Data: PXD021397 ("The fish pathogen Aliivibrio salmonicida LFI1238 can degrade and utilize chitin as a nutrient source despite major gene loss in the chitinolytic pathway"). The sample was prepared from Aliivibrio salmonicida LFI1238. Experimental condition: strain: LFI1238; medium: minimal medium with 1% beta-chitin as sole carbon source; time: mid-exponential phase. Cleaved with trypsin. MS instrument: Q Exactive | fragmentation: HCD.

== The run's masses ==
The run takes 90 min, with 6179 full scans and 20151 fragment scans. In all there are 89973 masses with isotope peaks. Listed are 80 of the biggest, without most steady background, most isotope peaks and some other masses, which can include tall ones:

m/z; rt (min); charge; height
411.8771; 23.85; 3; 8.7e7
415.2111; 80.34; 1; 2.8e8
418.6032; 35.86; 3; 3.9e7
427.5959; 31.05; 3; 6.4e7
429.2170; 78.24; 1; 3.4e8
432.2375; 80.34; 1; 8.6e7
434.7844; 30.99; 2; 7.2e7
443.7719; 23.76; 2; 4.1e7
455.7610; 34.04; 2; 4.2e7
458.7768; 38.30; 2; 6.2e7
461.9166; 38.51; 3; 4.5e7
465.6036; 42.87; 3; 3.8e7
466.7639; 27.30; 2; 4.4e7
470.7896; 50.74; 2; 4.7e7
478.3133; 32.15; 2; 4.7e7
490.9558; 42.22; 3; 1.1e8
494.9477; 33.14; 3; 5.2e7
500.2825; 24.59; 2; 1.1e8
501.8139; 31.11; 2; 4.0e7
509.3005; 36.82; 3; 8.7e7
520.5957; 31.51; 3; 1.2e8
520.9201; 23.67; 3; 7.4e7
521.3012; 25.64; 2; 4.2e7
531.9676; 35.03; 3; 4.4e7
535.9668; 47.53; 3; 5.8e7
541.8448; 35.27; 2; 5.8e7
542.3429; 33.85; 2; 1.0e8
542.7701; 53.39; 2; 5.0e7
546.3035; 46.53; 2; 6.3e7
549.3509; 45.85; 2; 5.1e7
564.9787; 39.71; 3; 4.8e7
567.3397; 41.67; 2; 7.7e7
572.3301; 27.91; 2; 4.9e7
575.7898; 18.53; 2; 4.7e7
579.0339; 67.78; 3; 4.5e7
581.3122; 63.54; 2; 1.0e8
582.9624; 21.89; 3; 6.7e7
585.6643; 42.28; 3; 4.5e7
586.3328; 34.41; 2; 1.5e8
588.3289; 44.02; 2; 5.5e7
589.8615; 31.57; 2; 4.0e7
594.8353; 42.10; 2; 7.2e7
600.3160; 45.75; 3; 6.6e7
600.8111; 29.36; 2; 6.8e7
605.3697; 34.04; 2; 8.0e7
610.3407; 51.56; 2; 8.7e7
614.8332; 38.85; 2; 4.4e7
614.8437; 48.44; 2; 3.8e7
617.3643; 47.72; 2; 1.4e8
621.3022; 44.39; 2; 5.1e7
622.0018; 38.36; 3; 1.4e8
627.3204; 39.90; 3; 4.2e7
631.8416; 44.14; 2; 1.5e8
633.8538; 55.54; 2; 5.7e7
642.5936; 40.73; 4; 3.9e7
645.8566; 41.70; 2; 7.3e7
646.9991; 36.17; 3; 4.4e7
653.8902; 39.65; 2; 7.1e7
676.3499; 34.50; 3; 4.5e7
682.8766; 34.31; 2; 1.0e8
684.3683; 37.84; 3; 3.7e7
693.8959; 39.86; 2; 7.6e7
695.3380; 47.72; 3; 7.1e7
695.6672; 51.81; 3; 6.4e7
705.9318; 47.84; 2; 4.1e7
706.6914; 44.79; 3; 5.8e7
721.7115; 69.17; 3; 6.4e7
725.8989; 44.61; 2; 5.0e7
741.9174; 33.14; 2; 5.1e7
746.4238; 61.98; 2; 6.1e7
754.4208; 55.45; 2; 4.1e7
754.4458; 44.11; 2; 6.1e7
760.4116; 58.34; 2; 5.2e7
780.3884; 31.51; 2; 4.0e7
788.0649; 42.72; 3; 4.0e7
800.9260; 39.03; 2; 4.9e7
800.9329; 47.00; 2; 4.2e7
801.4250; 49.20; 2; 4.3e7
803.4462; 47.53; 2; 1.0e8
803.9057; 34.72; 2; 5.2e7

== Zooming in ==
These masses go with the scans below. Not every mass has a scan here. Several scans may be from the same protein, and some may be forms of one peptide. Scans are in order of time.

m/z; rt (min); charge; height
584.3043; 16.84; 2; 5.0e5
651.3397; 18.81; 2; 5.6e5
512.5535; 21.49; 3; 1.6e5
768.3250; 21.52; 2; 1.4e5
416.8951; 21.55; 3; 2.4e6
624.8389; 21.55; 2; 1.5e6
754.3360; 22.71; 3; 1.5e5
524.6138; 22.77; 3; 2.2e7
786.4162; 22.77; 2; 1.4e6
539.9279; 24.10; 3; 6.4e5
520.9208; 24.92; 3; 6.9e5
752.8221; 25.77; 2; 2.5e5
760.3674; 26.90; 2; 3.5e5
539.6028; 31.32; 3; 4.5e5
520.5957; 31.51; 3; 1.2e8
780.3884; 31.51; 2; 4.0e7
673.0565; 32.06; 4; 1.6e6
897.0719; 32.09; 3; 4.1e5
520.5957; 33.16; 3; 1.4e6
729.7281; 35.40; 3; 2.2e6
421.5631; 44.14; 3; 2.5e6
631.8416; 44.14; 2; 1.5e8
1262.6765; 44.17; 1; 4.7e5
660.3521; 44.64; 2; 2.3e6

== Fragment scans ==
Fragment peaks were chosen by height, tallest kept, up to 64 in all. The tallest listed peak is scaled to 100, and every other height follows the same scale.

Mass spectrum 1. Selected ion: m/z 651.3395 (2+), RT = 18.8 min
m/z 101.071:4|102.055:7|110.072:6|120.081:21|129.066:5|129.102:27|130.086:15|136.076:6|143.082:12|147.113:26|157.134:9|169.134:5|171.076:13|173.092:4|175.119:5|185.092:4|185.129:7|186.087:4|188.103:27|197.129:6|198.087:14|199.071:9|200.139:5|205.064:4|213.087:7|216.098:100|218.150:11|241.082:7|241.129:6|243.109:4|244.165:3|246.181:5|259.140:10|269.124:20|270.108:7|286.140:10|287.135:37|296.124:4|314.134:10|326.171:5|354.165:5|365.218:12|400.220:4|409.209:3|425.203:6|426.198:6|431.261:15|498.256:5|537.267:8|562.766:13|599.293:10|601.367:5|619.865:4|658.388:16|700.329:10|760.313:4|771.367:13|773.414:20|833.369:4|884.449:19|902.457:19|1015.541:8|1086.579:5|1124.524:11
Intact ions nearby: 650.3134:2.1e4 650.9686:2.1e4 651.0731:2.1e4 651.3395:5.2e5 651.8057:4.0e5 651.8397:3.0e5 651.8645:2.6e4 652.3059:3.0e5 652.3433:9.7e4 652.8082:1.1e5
Annotated peaks:
147.113 → y_1
246.181 → y_2
431.261 → y_4
601.367 → y_6
658.388 → y_7
773.414 → y_8
902.457 → y_9
1015.541 → y_10
1086.579 → y_11
216.098 → b_2
287.135 → b_3
400.220 → b_4
129.102 → y_1-H2O
130.086 → y_1-NH3
884.449 → y_9-H2O
198.087 → b_2-H2O
199.071 → b_2-NH3
269.124 → b_3-H2O
270.108 → b_3-NH3
188.103 → a_2
259.140 → a_3
157.134 → internal-AI-CO
173.092 → internal-TA
185.129 → internal-AI
186.087 → internal-GQ
101.071 → immonium Q
102.055 → immonium E
Proposed sequence: NTAIEDGGIGQVK (near certain, 99%)
Protein: Thioredoxin peroxidase (VSAL_I2441, B6EK71)

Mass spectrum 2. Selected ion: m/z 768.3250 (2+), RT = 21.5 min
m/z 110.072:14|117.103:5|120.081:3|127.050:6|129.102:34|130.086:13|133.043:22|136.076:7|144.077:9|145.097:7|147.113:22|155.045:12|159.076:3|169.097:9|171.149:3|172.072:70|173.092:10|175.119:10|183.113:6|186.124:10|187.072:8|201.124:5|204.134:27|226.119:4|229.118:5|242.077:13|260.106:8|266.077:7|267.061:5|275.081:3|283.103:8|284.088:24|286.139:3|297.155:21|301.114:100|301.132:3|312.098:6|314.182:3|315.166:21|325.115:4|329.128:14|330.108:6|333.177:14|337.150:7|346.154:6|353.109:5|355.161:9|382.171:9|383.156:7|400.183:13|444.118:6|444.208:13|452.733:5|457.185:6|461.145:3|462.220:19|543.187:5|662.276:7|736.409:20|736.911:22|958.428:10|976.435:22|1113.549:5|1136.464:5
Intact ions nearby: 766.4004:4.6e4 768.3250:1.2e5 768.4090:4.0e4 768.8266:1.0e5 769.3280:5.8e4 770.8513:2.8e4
Annotated peaks:
147.113 → y_1
204.134 → y_2
333.177 → y_3
462.220 → y_4
976.435 → y_8
1136.464 → y_9
172.072 → b_2
301.114 → b_3
400.183 → b_4
129.102 → y_1-H2O
130.086 → y_1-NH3
186.124 → y_2-H2O
315.166 → y_3-H2O
444.208 → y_4-H2O
662.276 → y_5-H2O
958.428 → y_8-H2O
155.045 → b_2-NH3
283.103 → b_3-H2O
284.088 → b_3-NH3
382.171 → b_4-H2O
383.156 → b_4-NH3
543.187 → b_5-NH3
144.077 → a_2
159.076 → internal-GE-CO
169.097 → internal-PA
187.072 → internal-GE
201.124 → internal-EV-CO
229.118 → internal-EV
260.106 → internal-VC[+57.0215]
286.139 → internal-GEV
297.155 → internal-PAQ
329.128 → internal-C[+57.0215]PA
457.185 → internal-C[+57.0215]PAQ
133.043 → immonium C(cam)
Proposed sequence: NGEVC[+57.0215]PAQW[+31.9898]EEGK (very likely, 85%)
Protein: Thioredoxin peroxidase (VSAL_I2441, B6EK71)

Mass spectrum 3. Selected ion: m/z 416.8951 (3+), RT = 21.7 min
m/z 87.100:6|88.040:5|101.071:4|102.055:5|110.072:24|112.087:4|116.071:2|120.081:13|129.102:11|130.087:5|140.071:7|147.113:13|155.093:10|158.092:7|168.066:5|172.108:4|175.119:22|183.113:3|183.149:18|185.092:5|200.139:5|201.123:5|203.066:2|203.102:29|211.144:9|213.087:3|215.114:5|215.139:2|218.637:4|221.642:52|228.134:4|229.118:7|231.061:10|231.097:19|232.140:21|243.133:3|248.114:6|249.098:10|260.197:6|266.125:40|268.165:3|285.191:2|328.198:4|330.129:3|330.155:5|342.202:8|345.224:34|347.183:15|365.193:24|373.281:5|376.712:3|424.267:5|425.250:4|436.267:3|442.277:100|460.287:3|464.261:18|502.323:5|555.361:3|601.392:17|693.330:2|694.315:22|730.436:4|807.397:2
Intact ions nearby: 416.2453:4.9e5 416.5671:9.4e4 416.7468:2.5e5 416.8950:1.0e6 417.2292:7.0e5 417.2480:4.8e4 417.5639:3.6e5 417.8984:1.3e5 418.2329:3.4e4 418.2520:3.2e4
Annotated peaks:
175.119 → y_1
232.140 → y_2
345.224 → y_3
442.277 → y_4
221.642 → y_4++
555.361 → y_5
266.125 → b_2
365.193 → b_3
464.261 → b_4
694.315 → b_6
807.397 → b_7
158.092 → y_1-NH3
215.114 → y_2-NH3
328.198 → y_3-NH3
424.267 → y_4-H2O
425.250 → y_4-NH3
248.114 → b_2-H2O
249.098 → b_2-NH3
347.183 → b_3-H2O
436.267 → a_4
183.149 → internal-LP-CO
200.139 → internal-QV-CO
201.123 → internal-DL-CO
203.066 → internal-N[+0.9840]D-CO
211.144 → internal-LP
228.134 → internal-QV
229.118 → internal-DL
231.061 → internal-N[+0.9840]D
268.165 → internal-PLG
330.129 → internal-VN[+0.9840]D
88.040 → immonium D
101.071 → immonium Q
110.072 → immonium H
112.087 → immonium R-NH3
Proposed sequence: HQVVN[+0.9840]DLPLGR (very likely, 95%)
Protein: Thioredoxin peroxidase (VSAL_I2441, B6EK71)

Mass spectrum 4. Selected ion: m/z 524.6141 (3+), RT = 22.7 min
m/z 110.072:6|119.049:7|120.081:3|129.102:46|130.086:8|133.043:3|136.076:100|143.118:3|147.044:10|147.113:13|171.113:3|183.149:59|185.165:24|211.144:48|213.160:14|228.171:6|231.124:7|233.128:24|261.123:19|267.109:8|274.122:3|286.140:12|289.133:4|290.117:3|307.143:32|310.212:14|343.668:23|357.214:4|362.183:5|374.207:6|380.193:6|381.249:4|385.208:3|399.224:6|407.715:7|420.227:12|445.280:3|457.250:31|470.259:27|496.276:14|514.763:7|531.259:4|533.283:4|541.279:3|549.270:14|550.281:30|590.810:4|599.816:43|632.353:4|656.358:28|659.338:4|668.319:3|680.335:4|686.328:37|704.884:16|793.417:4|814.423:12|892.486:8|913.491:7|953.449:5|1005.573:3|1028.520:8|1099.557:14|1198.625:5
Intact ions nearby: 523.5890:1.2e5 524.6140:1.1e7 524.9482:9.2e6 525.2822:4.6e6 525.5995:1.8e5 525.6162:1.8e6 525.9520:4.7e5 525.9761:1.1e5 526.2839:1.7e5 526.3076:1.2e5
Annotated peaks:
147.113 → y_1
307.143 → y_2
420.227 → y_3
549.270 → y_4
686.328 → y_5
343.668 → y_5++
814.423 → y_6
407.715 → y_6++
913.491 → y_7
457.250 → y_7++
1028.520 → y_8
514.763 → y_8++
1099.557 → y_9
550.281 → y_9++
1198.625 → y_10
599.816 → y_10++
656.358 → y_11++
704.884 → y_12++
470.259 → y_12+++
261.123 → b_2
374.207 → b_3
659.338 → b_6
129.102 → y_1-H2O
130.086 → y_1-NH3
289.133 → y_2-H2O
290.117 → y_2-NH3
531.259 → y_4-H2O
668.319 → y_5-H2O
541.279 → y_9-H2O++
590.810 → y_10-H2O++
233.128 → a_2
143.118 → internal-VA-CO
171.113 → internal-VA
183.149 → internal-PL-CO
185.165 → internal-LV-CO
211.144 → internal-PL
213.160 → internal-LV
228.171 → internal-VK
267.109 → internal-HE
274.122 → internal-IC[+57.0215]
286.140 → internal-VAD
310.212 → internal-PLV
362.183 → internal-HEI-H2O
380.193 → internal-HEI
381.249 → internal-PLVA
385.208 → internal-VADV
399.224 → internal-LVAD
496.276 → internal-PLVAD
110.072 → immonium H
133.043 → immonium C(cam)
136.076 → immonium Y
Proposed sequence: YPLVADVKHEIC[+57.0215]K (near certain, 99%)
Protein: Thioredoxin peroxidase (VSAL_I2441, B6EK71)

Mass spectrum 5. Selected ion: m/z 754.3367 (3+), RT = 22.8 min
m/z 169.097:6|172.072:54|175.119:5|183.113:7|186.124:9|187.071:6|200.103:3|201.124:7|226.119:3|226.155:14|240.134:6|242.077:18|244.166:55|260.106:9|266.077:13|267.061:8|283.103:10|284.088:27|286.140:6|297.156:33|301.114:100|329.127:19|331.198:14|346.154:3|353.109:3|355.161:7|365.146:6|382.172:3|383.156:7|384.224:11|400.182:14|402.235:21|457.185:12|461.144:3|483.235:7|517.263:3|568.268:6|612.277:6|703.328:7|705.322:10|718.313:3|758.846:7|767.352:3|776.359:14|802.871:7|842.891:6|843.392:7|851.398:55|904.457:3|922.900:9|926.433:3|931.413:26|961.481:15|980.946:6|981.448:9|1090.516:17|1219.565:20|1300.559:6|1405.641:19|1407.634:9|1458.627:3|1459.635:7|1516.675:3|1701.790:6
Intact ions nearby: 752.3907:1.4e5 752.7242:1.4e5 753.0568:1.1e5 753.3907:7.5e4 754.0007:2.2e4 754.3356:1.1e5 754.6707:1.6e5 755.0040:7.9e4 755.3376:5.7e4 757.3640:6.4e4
Relative to scan 2, the neutral mass is about 725.35 Da heavier. The peaks in common include that scan's b_2, b_3 and b_4. Shifted by that mass: that scan's y_8 to 1701.790 (y_16 here).
Annotated peaks:
244.166 → y_2
331.198 → y_3
402.235 → y_4
517.263 → y_5
705.322 → y_7
776.359 → y_8
904.457 → y_9
961.481 → y_10
1090.516 → y_11
1219.565 → y_12
1405.641 → y_13
703.328 → y_13++
767.352 → y_14++
802.871 → y_15++
1701.790 → y_16
851.398 → y_16++
931.413 → y_17++
980.946 → y_18++
172.072 → b_2
301.114 → b_3
400.182 → b_4
226.155 → y_2-H2O
384.224 → y_4-H2O
1516.675 → y_14-NH3
758.846 → y_14-NH3++
842.891 → y_16-NH3++
922.900 → y_17-NH3++
283.103 → b_3-H2O
284.088 → b_3-NH3
382.172 → b_4-H2O
383.156 → b_4-NH3
169.097 → internal-PA
186.124 → internal-GK
187.071 → internal-GE
200.103 → internal-AQ
260.106 → internal-VC[+57.0215]
286.140 → internal-GEV
297.156 → internal-PAQ
329.127 → internal-C[+57.0215]PA
457.185 → internal-C[+57.0215]PAQ
483.235 → internal-PAQW
612.277 → internal-PAQWE
843.392 → y_16-NH3++ isotope
981.448 → y_18++ isotope
Proposed sequence: NGEVC[+57.0215]PAQWEEGKAGMDASPK (near certain, 99%)
Protein: Thioredoxin peroxidase (VSAL_I2441, B6EK71)

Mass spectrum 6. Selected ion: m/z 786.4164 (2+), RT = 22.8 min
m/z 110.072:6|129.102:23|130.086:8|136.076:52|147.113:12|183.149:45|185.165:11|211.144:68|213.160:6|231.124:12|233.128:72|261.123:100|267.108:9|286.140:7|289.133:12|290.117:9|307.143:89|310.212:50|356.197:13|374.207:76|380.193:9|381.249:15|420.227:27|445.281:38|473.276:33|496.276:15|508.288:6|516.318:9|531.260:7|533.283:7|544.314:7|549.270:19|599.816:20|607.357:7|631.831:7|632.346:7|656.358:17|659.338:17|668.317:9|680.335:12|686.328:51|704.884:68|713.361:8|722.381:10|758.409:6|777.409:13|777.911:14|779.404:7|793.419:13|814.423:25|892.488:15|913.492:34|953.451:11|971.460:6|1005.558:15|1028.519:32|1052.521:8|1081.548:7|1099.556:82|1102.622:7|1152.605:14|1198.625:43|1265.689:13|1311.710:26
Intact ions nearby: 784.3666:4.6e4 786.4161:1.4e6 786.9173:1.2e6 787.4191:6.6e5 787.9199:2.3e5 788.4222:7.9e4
Same neutral mass as scan 4, in a different charge state and at about the same time. Recurring here: scan 4's y_6, y_7, y_8, y_9, y_10, y_10++, y_11++ and y_12++.
Annotated peaks:
147.113 → y_1
307.143 → y_2
420.227 → y_3
549.270 → y_4
686.328 → y_5
814.423 → y_6
913.492 → y_7
1028.519 → y_8
1099.556 → y_9
1198.625 → y_10
599.816 → y_10++
1311.710 → y_11
656.358 → y_11++
704.884 → y_12++
261.123 → b_2
374.207 → b_3
473.276 → b_4
544.314 → b_5
659.338 → b_6
758.409 → b_7
1152.605 → b_10
1265.689 → b_11
713.361 → b_12++
129.102 → y_1-H2O
130.086 → y_1-NH3
289.133 → y_2-H2O
290.117 → y_2-NH3
531.260 → y_4-H2O
668.317 → y_5-H2O
1081.548 → y_9-H2O
356.197 → b_3-H2O
1005.558 → b_9-H2O
233.128 → a_2
445.281 → a_4
516.318 → a_5
777.409 → parent-H2O++
183.149 → internal-PL-CO
185.165 → internal-LV-CO
211.144 → internal-PL
213.160 → internal-LV
267.108 → internal-HE
286.140 → internal-VAD
310.212 → internal-PLV
380.193 → internal-HEI
381.249 → internal-PLVA
496.276 → internal-PLVAD
508.288 → internal-KHEI
110.072 → immonium H
136.076 → immonium Y
777.911 → parent-H2O++ isotope
Proposed sequence: YPLVADVKHEIC[+57.0215]K (near certain, 99%)
Protein: Thioredoxin peroxidase (VSAL_I2441, B6EK71)

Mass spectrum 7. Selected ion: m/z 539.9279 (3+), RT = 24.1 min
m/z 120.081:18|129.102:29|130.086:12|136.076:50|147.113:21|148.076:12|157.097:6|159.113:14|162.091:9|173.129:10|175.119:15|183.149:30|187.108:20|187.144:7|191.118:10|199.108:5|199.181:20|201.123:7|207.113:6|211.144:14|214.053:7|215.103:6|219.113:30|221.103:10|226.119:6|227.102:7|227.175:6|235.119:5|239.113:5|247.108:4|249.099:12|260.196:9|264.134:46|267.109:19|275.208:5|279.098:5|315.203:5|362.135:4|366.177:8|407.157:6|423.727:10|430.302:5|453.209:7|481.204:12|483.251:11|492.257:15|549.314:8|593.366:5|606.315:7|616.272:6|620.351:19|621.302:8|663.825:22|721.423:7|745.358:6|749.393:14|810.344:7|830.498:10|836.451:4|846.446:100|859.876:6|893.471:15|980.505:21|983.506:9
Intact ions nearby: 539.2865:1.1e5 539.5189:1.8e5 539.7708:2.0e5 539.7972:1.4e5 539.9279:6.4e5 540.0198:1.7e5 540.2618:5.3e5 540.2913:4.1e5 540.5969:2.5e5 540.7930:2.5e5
Annotated peaks:
175.119 → y_1
549.314 → y_5
620.351 → y_6
749.393 → y_7
846.446 → y_8
423.727 → y_8++
983.506 → y_9
492.257 → y_9++
606.315 → y_11++
663.825 → y_12++
745.358 → y_13++
407.157 → b_3
483.251 → y_9-H2O++
264.134 → a_2
129.102 → internal-GV-CO
157.097 → internal-GV
187.108 → internal-DV-CO
191.118 → internal-AF-CO
199.108 → internal-PE-CO
215.103 → internal-DV
219.113 → internal-AF
227.102 → internal-PE
235.119 → internal-HP
239.113 → internal-EH-CO
249.099 → internal-EH-H2O
267.109 → internal-EH
279.098 → internal-YD
366.177 → internal-VEH
481.204 → internal-DVEH
120.081 → immonium F
136.076 → immonium Y
Proposed sequence: [+57.0215]-AYDVEHPEAGVAFR (very likely, 85%)
Protein: Thioredoxin peroxidase (VSAL_I2441, B6EK71)

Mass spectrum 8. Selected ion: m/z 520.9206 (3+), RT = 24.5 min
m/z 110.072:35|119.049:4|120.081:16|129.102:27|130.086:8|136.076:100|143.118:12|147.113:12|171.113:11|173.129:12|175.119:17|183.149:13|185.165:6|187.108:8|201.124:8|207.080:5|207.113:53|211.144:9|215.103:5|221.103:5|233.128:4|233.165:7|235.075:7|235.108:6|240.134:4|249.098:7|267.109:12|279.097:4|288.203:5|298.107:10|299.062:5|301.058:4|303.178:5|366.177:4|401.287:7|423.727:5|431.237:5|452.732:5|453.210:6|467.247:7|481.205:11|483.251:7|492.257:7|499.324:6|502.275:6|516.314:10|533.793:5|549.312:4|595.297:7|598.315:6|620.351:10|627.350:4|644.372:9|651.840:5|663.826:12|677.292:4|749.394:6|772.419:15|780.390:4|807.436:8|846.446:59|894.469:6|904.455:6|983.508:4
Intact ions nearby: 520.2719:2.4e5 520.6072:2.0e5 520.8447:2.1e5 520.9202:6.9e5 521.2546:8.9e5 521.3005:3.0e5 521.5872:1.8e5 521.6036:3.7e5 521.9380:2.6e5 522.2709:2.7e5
Relative to scan 7, the neutral mass is about 57.02 Da lighter. Shared peaks include that scan's y_5, y_6, y_7, y_8, y_8++, y_9, y_9++ and y_12++.
Annotated peaks:
175.119 → y_1
549.312 → y_5
620.351 → y_6
749.394 → y_7
846.446 → y_8
423.727 → y_8++
983.508 → y_9
492.257 → y_9++
663.826 → y_12++
235.108 → b_2
483.251 → y_9-H2O++
207.113 → a_2
143.118 → internal-VA-CO
171.113 → internal-VA
187.108 → internal-DV-CO
215.103 → internal-DV
249.098 → internal-EH-H2O
267.109 → internal-EH
279.097 → internal-YD
366.177 → internal-VEH
481.205 → internal-DVEH
110.072 → immonium H
120.081 → immonium F
136.076 → immonium Y
Proposed sequence: AYDVEHPEAGVAFR (near certain, 99%)
Protein: Thioredoxin peroxidase (VSAL_I2441, B6EK71)

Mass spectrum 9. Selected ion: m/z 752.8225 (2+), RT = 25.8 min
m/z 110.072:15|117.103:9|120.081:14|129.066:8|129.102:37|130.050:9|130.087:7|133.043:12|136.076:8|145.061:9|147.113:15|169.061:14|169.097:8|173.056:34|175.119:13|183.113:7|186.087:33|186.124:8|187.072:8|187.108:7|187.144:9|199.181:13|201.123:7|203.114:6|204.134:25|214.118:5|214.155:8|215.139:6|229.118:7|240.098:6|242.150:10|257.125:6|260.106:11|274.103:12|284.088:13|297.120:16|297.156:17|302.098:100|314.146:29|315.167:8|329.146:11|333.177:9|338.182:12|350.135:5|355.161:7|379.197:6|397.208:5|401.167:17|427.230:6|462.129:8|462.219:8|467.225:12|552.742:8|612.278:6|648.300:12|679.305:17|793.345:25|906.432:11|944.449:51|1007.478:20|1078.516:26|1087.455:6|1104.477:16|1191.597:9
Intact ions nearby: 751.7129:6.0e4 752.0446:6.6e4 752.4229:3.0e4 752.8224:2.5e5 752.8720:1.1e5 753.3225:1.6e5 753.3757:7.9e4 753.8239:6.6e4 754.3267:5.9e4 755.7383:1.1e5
Against scan 2, this peptide measures about 31.01 Da lighter. The peaks in common include scan 2's y_1, y_2, y_3 and y_4.
Annotated peaks:
147.113 → y_1
204.134 → y_2
333.177 → y_3
462.219 → y_4
648.300 → y_5
944.449 → y_8
1104.477 → y_9
552.742 → y_9++
173.056 → b_2
302.098 → b_3
401.167 → b_4
129.102 → y_1-H2O
130.087 → y_1-NH3
186.124 → y_2-H2O
187.108 → y_2-NH3
315.167 → y_3-H2O
1087.455 → y_9-NH3
284.088 → b_3-H2O
145.061 → a_2
274.103 → a_3
297.156 → internal-PAQ
612.278 → internal-PAQWE
133.043 → immonium C(cam)
Proposed sequence: N[+0.9840]GEVC[+57.0215]PAQWEEGK (near certain, 98%)
Protein: Thioredoxin peroxidase (VSAL_I2441, B6EK71)

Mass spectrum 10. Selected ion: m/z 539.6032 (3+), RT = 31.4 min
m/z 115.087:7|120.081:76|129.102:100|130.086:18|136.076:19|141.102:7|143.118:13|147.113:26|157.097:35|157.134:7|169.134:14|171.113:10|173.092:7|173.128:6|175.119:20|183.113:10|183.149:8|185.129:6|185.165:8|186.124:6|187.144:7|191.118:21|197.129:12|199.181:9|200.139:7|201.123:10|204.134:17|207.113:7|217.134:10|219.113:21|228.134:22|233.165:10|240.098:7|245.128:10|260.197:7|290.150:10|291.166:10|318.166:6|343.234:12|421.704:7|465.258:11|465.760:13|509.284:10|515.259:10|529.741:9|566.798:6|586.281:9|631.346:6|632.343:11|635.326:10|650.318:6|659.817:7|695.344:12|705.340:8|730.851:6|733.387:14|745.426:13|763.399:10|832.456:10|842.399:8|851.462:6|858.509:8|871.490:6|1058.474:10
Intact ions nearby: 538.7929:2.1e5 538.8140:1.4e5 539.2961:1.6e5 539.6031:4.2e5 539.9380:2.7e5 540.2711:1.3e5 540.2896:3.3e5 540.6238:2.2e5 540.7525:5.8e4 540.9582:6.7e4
Annotated peaks:
147.113 → y_1
705.340 → y_6
842.399 → y_7
421.704 → y_7++
1058.474 → y_9
529.741 → y_9++
586.281 → y_10++
659.817 → y_11++
730.851 → y_13++
157.097 → b_2
228.134 → b_3
130.086 → y_1-NH3
129.102 → a_2
200.139 → a_3
143.118 → internal-VA-CO
171.113 → internal-VA
173.128 → internal-LS-CO
183.113 → internal-LS-H2O
191.118 → internal-AF-CO
201.123 → internal-LS
219.113 → internal-AF
290.150 → internal-AAF
120.081 → immonium F
Proposed sequence: GVAAFLSEHAD[+57.0215]DLSK (long shot, 25%); or GVAAFLSEHADD[+57.0215]LSK (long shot, 25%); or GVAAFLSEH[+57.0215]ADDLSK (long shot, 5%); or GVAAFLSEHADDLSK[+57.0215] (long shot, 5%)
Protein: Thioredoxin peroxidase (VSAL_I2441, B6EK71), if the peptide is right

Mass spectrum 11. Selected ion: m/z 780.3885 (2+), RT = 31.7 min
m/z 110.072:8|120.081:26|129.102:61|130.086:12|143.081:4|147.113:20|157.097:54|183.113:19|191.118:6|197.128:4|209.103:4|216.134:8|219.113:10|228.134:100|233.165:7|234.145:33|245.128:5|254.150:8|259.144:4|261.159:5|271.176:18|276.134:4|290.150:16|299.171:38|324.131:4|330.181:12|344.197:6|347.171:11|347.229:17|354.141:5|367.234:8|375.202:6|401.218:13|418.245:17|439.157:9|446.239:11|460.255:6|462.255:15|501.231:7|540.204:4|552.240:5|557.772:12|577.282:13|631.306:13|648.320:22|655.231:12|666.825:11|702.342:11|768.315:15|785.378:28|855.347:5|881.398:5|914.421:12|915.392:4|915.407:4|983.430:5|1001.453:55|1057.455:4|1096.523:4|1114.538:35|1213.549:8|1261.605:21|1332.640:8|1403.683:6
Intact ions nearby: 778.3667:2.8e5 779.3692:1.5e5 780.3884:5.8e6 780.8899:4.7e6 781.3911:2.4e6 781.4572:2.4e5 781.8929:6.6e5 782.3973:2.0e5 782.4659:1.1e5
Annotated peaks:
147.113 → y_1
234.145 → y_2
347.229 → y_3
462.255 → y_4
577.282 → y_5
648.320 → y_6
785.378 → y_7
914.421 → y_8
1001.453 → y_9
501.231 → y_9++
1114.538 → y_10
557.772 → y_10++
1261.605 → y_11
631.306 → y_11++
1332.640 → y_12
666.825 → y_12++
1403.683 → y_13
702.342 → y_13++
157.097 → b_2
228.134 → b_3
299.171 → b_4
446.239 → b_5
1213.549 → b_12
130.086 → y_1-NH3
216.134 → y_2-H2O
1096.523 → y_10-H2O
129.102 → a_2
271.176 → a_4
418.245 → a_5
143.081 → internal-AA
191.118 → internal-AF-CO
209.103 → internal-HA
219.113 → internal-AF
233.165 → internal-FL-CO
261.159 → internal-FL
290.150 → internal-AAF
324.131 → internal-HAD
354.141 → internal-SEH
439.157 → internal-HADD
110.072 → immonium H
120.081 → immonium F
Proposed sequence: GVAAFLSEHADDLSK (near certain, 99%)
Protein: Thioredoxin peroxidase (VSAL_I2441, B6EK71)

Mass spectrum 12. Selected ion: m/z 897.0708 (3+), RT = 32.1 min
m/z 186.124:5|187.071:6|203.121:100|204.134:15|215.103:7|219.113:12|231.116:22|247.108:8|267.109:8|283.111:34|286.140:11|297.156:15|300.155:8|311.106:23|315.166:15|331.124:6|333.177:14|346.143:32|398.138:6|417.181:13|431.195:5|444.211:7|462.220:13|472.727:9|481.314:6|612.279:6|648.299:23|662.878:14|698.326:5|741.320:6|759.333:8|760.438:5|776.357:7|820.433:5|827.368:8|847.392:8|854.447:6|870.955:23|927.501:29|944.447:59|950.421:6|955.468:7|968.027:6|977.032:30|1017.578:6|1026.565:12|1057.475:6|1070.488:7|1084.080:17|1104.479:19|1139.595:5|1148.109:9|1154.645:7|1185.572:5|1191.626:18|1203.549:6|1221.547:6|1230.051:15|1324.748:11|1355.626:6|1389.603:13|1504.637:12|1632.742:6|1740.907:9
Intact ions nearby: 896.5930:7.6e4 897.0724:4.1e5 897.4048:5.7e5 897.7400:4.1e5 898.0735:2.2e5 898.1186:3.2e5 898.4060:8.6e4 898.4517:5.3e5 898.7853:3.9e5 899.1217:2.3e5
Against scan 9, the neutral mass is about 1184.56 Da heavier. The peaks in common include that scan's y_2, y_3, y_4, y_5, y_8 and y_9.
Annotated peaks:
204.134 → y_2
333.177 → y_3
462.220 → y_4
648.299 → y_5
776.357 → y_6
847.392 → y_7
944.447 → y_8
472.727 → y_8++
1104.479 → y_9
1203.549 → y_10
1389.603 → y_12
1504.637 → y_13
1632.742 → y_14
1230.051 → y_21++
231.116 → b_2
346.143 → b_3
417.181 → b_4
1057.475 → b_9
1185.572 → b_10
186.124 → y_2-H2O
315.166 → y_3-H2O
444.211 → y_4-H2O
759.333 → y_6-NH3
1221.547 → y_21-NH3++
203.121 → a_2
187.071 → internal-DA
215.103 → internal-VD
267.109 → internal-HE
286.140 → internal-VDA
297.156 → internal-PAQ
300.155 → internal-DAL
612.279 → internal-PAQWE
741.320 → internal-PAQWEE
Proposed sequence: MVDALNFHEKN[+0.9840]GEVC[+57.0215]PAQWEEGK (near certain, 98%)
Protein: Thioredoxin peroxidase (VSAL_I2441, B6EK71)

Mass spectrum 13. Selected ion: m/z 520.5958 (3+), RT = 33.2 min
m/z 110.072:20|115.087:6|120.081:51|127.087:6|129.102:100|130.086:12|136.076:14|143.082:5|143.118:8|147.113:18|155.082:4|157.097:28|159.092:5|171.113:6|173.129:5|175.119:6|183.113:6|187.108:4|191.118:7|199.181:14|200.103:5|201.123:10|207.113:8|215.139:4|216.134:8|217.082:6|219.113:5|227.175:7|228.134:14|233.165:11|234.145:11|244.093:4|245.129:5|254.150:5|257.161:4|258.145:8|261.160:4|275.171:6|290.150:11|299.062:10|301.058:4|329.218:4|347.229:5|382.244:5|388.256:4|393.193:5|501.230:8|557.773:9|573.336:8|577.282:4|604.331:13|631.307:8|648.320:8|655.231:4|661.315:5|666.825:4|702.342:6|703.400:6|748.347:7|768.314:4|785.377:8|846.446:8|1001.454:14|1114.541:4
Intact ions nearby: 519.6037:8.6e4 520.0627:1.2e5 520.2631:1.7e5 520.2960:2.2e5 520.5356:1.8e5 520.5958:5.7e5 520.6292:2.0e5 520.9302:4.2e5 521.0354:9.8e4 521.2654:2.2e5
The same neutral mass as scan 11, in a different charge state. Shared peaks include scan 11's y_7, y_9, y_9++, y_10, y_10++, y_11++, y_12++ and y_13++.
Annotated peaks:
147.113 → y_1
234.145 → y_2
347.229 → y_3
577.282 → y_5
648.320 → y_6
785.377 → y_7
393.193 → y_7++
1001.454 → y_9
501.230 → y_9++
1114.541 → y_10
557.773 → y_10++
631.307 → y_11++
666.825 → y_12++
702.342 → y_13++
157.097 → b_2
228.134 → b_3
130.086 → y_1-NH3
216.134 → y_2-H2O
329.218 → y_3-H2O
129.102 → a_2
115.087 → internal-AA-CO
143.082 → internal-AA
143.118 → internal-VA-CO
171.113 → internal-VA
173.129 → internal-LS-CO
183.113 → internal-LS-H2O
191.118 → internal-AF-CO
201.123 → internal-LS
217.082 → internal-SE
219.113 → internal-AF
233.165 → internal-FL-CO
261.160 → internal-FL
290.150 → internal-AAF
110.072 → immonium H
120.081 → immonium F
Proposed sequence: GVAAFLSEHADDLSK (near certain, 99%)
Protein: Thioredoxin peroxidase (VSAL_I2441, B6EK71)

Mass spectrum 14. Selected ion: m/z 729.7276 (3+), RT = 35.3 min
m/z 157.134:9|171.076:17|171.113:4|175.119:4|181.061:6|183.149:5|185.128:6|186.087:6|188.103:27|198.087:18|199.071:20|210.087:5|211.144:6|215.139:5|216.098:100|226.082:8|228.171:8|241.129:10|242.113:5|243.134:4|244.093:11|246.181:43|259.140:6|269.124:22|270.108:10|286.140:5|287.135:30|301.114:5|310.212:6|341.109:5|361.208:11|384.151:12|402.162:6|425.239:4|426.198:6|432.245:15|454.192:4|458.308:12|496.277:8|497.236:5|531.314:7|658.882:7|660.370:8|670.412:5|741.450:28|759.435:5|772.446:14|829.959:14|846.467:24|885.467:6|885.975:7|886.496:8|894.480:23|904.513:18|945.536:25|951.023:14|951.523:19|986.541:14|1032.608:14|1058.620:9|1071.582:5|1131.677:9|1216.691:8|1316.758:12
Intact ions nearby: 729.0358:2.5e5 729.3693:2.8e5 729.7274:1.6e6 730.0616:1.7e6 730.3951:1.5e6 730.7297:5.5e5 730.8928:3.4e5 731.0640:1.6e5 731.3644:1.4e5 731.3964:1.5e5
Compared with scan 1, this peptide measures about 885.50 Da heavier. Recurring here: scan 1's b_2, b_3 and y_2. Moved by the same mass: that scan's y_1 to 1032.608 (y_9 here), y_4 to 1316.758 (y_12 here).
Annotated peaks:
246.181 → y_2
361.208 → y_3
432.245 → y_4
531.314 → y_5
741.450 → y_7
904.513 → y_8
1032.608 → y_9
1131.677 → y_10
1316.758 → y_12
658.882 → y_12++
772.446 → y_15++
829.959 → y_16++
894.480 → y_17++
951.023 → y_18++
986.541 → y_19++
216.098 → b_2
287.135 → b_3
228.171 → y_2-H2O
886.496 → y_8-H2O
885.467 → y_17-H2O++
885.975 → y_17-NH3++
198.087 → b_2-H2O
199.071 → b_2-NH3
269.124 → b_3-H2O
270.108 → b_3-NH3
188.103 → a_2
259.140 → a_3
157.134 → internal-AI-CO
171.113 → internal-GI
183.149 → internal-PL-CO
185.128 → internal-AI
186.087 → internal-GQ
211.144 → internal-PL
215.139 → internal-IE-CO
243.134 → internal-IE
286.140 → internal-VAD
310.212 → internal-PLV
496.277 → internal-PLVAD
951.523 → y_18++ isotope
Proposed sequence: NTAIEDGGIGQVKYPLVADVK (near certain, 99%)
Protein: Thioredoxin peroxidase (VSAL_I2441, B6EK71)
Likely co-fragmented peptide: NEGTIVSVSDGIIR, charge 2, m/z 730.39; its peaks: y_1 175.119, b_2 244.093, b_3 301.114, b_4 402.162, y_4 458.308, y_6 660.370, y_7 759.435, y_8 846.467, y_9 945.536, y_10 1058.620, y_12 1216.691

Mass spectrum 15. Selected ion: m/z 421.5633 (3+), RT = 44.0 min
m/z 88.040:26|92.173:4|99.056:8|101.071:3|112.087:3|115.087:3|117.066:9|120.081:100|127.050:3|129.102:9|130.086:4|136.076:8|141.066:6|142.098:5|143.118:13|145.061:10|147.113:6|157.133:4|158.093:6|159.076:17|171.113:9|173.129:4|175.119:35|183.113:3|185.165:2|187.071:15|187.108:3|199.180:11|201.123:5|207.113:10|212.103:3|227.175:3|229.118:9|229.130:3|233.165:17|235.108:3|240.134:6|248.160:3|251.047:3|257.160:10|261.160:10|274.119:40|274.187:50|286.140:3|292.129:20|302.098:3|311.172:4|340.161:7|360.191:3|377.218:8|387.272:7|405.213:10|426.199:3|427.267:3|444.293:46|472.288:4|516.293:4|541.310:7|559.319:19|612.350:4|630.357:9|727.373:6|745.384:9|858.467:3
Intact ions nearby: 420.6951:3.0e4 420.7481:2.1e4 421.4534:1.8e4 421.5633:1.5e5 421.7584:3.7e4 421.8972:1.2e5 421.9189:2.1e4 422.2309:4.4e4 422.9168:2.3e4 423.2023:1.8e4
Annotated peaks:
175.119 → y_1
274.187 → y_2
387.272 → y_3
444.293 → y_4
559.319 → y_5
630.357 → y_6
745.384 → y_7
858.467 → y_8
145.061 → b_2
292.129 → b_3
405.213 → b_4
158.093 → y_1-NH3
257.160 → y_2-NH3
427.267 → y_4-NH3
541.310 → y_5-H2O
612.350 → y_6-H2O
727.373 → y_7-H2O
127.050 → b_2-H2O
274.119 → b_3-H2O
117.066 → a_2
377.218 → a_4
143.118 → internal-GL-CO
159.076 → internal-DA-CO
171.113 → internal-GL
187.071 → internal-DA
199.180 → internal-LI-CO
201.123 → internal-ID-CO
207.113 → internal-SF-CO
227.175 → internal-LI
229.118 → internal-ID
233.165 → internal-FL-CO
235.108 → internal-SF
261.160 → internal-FL
286.140 → internal-DGL
302.098 → internal-DAD
88.040 → immonium D
112.087 → immonium R-NH3
120.081 → immonium F
Proposed sequence: GSFLIDADGLVR (near certain, 99%)
Protein: Thioredoxin peroxidase (VSAL_I2441, B6EK71)

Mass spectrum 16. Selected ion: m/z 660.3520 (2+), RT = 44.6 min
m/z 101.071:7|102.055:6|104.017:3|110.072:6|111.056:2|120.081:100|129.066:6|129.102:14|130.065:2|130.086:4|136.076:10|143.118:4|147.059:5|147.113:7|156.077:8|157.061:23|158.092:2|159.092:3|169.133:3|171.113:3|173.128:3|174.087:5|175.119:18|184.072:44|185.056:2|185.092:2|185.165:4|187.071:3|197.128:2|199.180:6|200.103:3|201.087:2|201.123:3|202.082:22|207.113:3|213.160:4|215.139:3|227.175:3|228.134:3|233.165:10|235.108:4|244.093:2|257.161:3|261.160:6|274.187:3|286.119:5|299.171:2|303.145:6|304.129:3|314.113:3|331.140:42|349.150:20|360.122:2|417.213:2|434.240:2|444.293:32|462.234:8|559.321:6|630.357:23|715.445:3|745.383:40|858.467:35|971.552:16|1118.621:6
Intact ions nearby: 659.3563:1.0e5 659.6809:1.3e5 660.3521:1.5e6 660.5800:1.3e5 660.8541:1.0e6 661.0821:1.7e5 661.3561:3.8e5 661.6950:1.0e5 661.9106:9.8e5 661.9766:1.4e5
Against scan 15, the neutral mass is about 57.02 Da heavier. The peaks in common include that scan's y_1, y_2, y_4, y_5, y_6, y_7 and y_8. Moved by the same mass: scan 15's b_2 to 202.082, b_3 to 349.150, b_4 to 462.234.
Annotated peaks:
175.119 → y_1
274.187 → y_2
444.293 → y_4
559.321 → y_5
630.357 → y_6
745.383 → y_7
858.467 → y_8
971.552 → y_9
1118.621 → y_10
202.082 → b_2
349.150 → b_3
462.234 → b_4
158.092 → y_1-NH3
257.161 → y_2-NH3
184.072 → b_2-H2O
331.140 → b_3-H2O
174.087 → a_2
434.240 → a_4
143.118 → internal-GL-CO
171.113 → internal-GL
185.165 → internal-LV-CO
187.071 → internal-DA
199.180 → internal-LI-CO
207.113 → internal-SF-CO
213.160 → internal-LV
227.175 → internal-LI
233.165 → internal-FL-CO
235.108 → internal-SF
244.093 → internal-ADG
261.160 → internal-FL
120.081 → immonium F
Proposed sequence: [+57.0215]-GSFLIDADGLVR (likely, 70%)
Protein: Thioredoxin peroxidase (VSAL_I2441, B6EK71), if the peptide is right

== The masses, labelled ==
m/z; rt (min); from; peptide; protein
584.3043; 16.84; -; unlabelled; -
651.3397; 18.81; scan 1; NTAIEDGGIGQVK; Thioredoxin peroxidase (B6EK71)
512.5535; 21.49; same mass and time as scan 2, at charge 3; NGEVC[+57.0215]PAQW[+31.9898]EEGK; Thioredoxin peroxidase (B6EK71)
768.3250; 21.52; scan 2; NGEVC[+57.0215]PAQW[+31.9898]EEGK; Thioredoxin peroxidase (B6EK71)
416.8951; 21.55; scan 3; HQVVN[+0.9840]DLPLGR; Thioredoxin peroxidase (B6EK71)
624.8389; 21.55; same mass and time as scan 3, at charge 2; HQVVN[+0.9840]DLPLGR; Thioredoxin peroxidase (B6EK71)
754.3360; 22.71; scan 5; NGEVC[+57.0215]PAQWEEGKAGMDASPK; Thioredoxin peroxidase (B6EK71)
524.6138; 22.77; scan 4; YPLVADVKHEIC[+57.0215]K; Thioredoxin peroxidase (B6EK71)
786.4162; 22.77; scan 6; YPLVADVKHEIC[+57.0215]K; Thioredoxin peroxidase (B6EK71)
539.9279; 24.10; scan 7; [+57.0215]-AYDVEHPEAGVAFR; Thioredoxin peroxidase (B6EK71)
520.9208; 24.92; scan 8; AYDVEHPEAGVAFR; Thioredoxin peroxidase (B6EK71)
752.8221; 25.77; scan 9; N[+0.9840]GEVC[+57.0215]PAQWEEGK; Thioredoxin peroxidase (B6EK71)
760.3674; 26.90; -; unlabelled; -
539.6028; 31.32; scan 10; GVAAFLSEHAD[+57.0215]DLSK (only a guess); Thioredoxin peroxidase (B6EK71), if the peptide is right
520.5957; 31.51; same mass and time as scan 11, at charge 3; GVAAFLSEHADDLSK; Thioredoxin peroxidase (B6EK71)
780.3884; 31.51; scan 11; GVAAFLSEHADDLSK; Thioredoxin peroxidase (B6EK71)
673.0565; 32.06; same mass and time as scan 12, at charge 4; MVDALNFHEKN[+0.9840]GEVC[+57.0215]PAQWEEGK; Thioredoxin peroxidase (B6EK71)
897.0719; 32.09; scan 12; MVDALNFHEKN[+0.9840]GEVC[+57.0215]PAQWEEGK; Thioredoxin peroxidase (B6EK71)
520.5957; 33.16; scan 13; GVAAFLSEHADDLSK; Thioredoxin peroxidase (B6EK71)
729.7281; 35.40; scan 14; NTAIEDGGIGQVKYPLVADVK; Thioredoxin peroxidase (B6EK71)
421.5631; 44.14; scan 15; GSFLIDADGLVR; Thioredoxin peroxidase (B6EK71)
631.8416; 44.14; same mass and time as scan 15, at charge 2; GSFLIDADGLVR; Thioredoxin peroxidase (B6EK71)
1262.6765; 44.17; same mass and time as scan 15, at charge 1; GSFLIDADGLVR; Thioredoxin peroxidase (B6EK71)
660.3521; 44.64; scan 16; [+57.0215]-GSFLIDADGLVR (uncertain); Thioredoxin peroxidase (B6EK71), if the peptide is right

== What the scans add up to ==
- Scans 1, 2, 3, 4, 5, 6, 7, 8, 9, 11, 12, 13, 14 and 15: 10 peptides of Thioredoxin peroxidase (VSAL_I2441, B6EK71). These scans cover residues 87-149 and 157-202 of its 202 residues. Scans 10 and 16 may belong here too.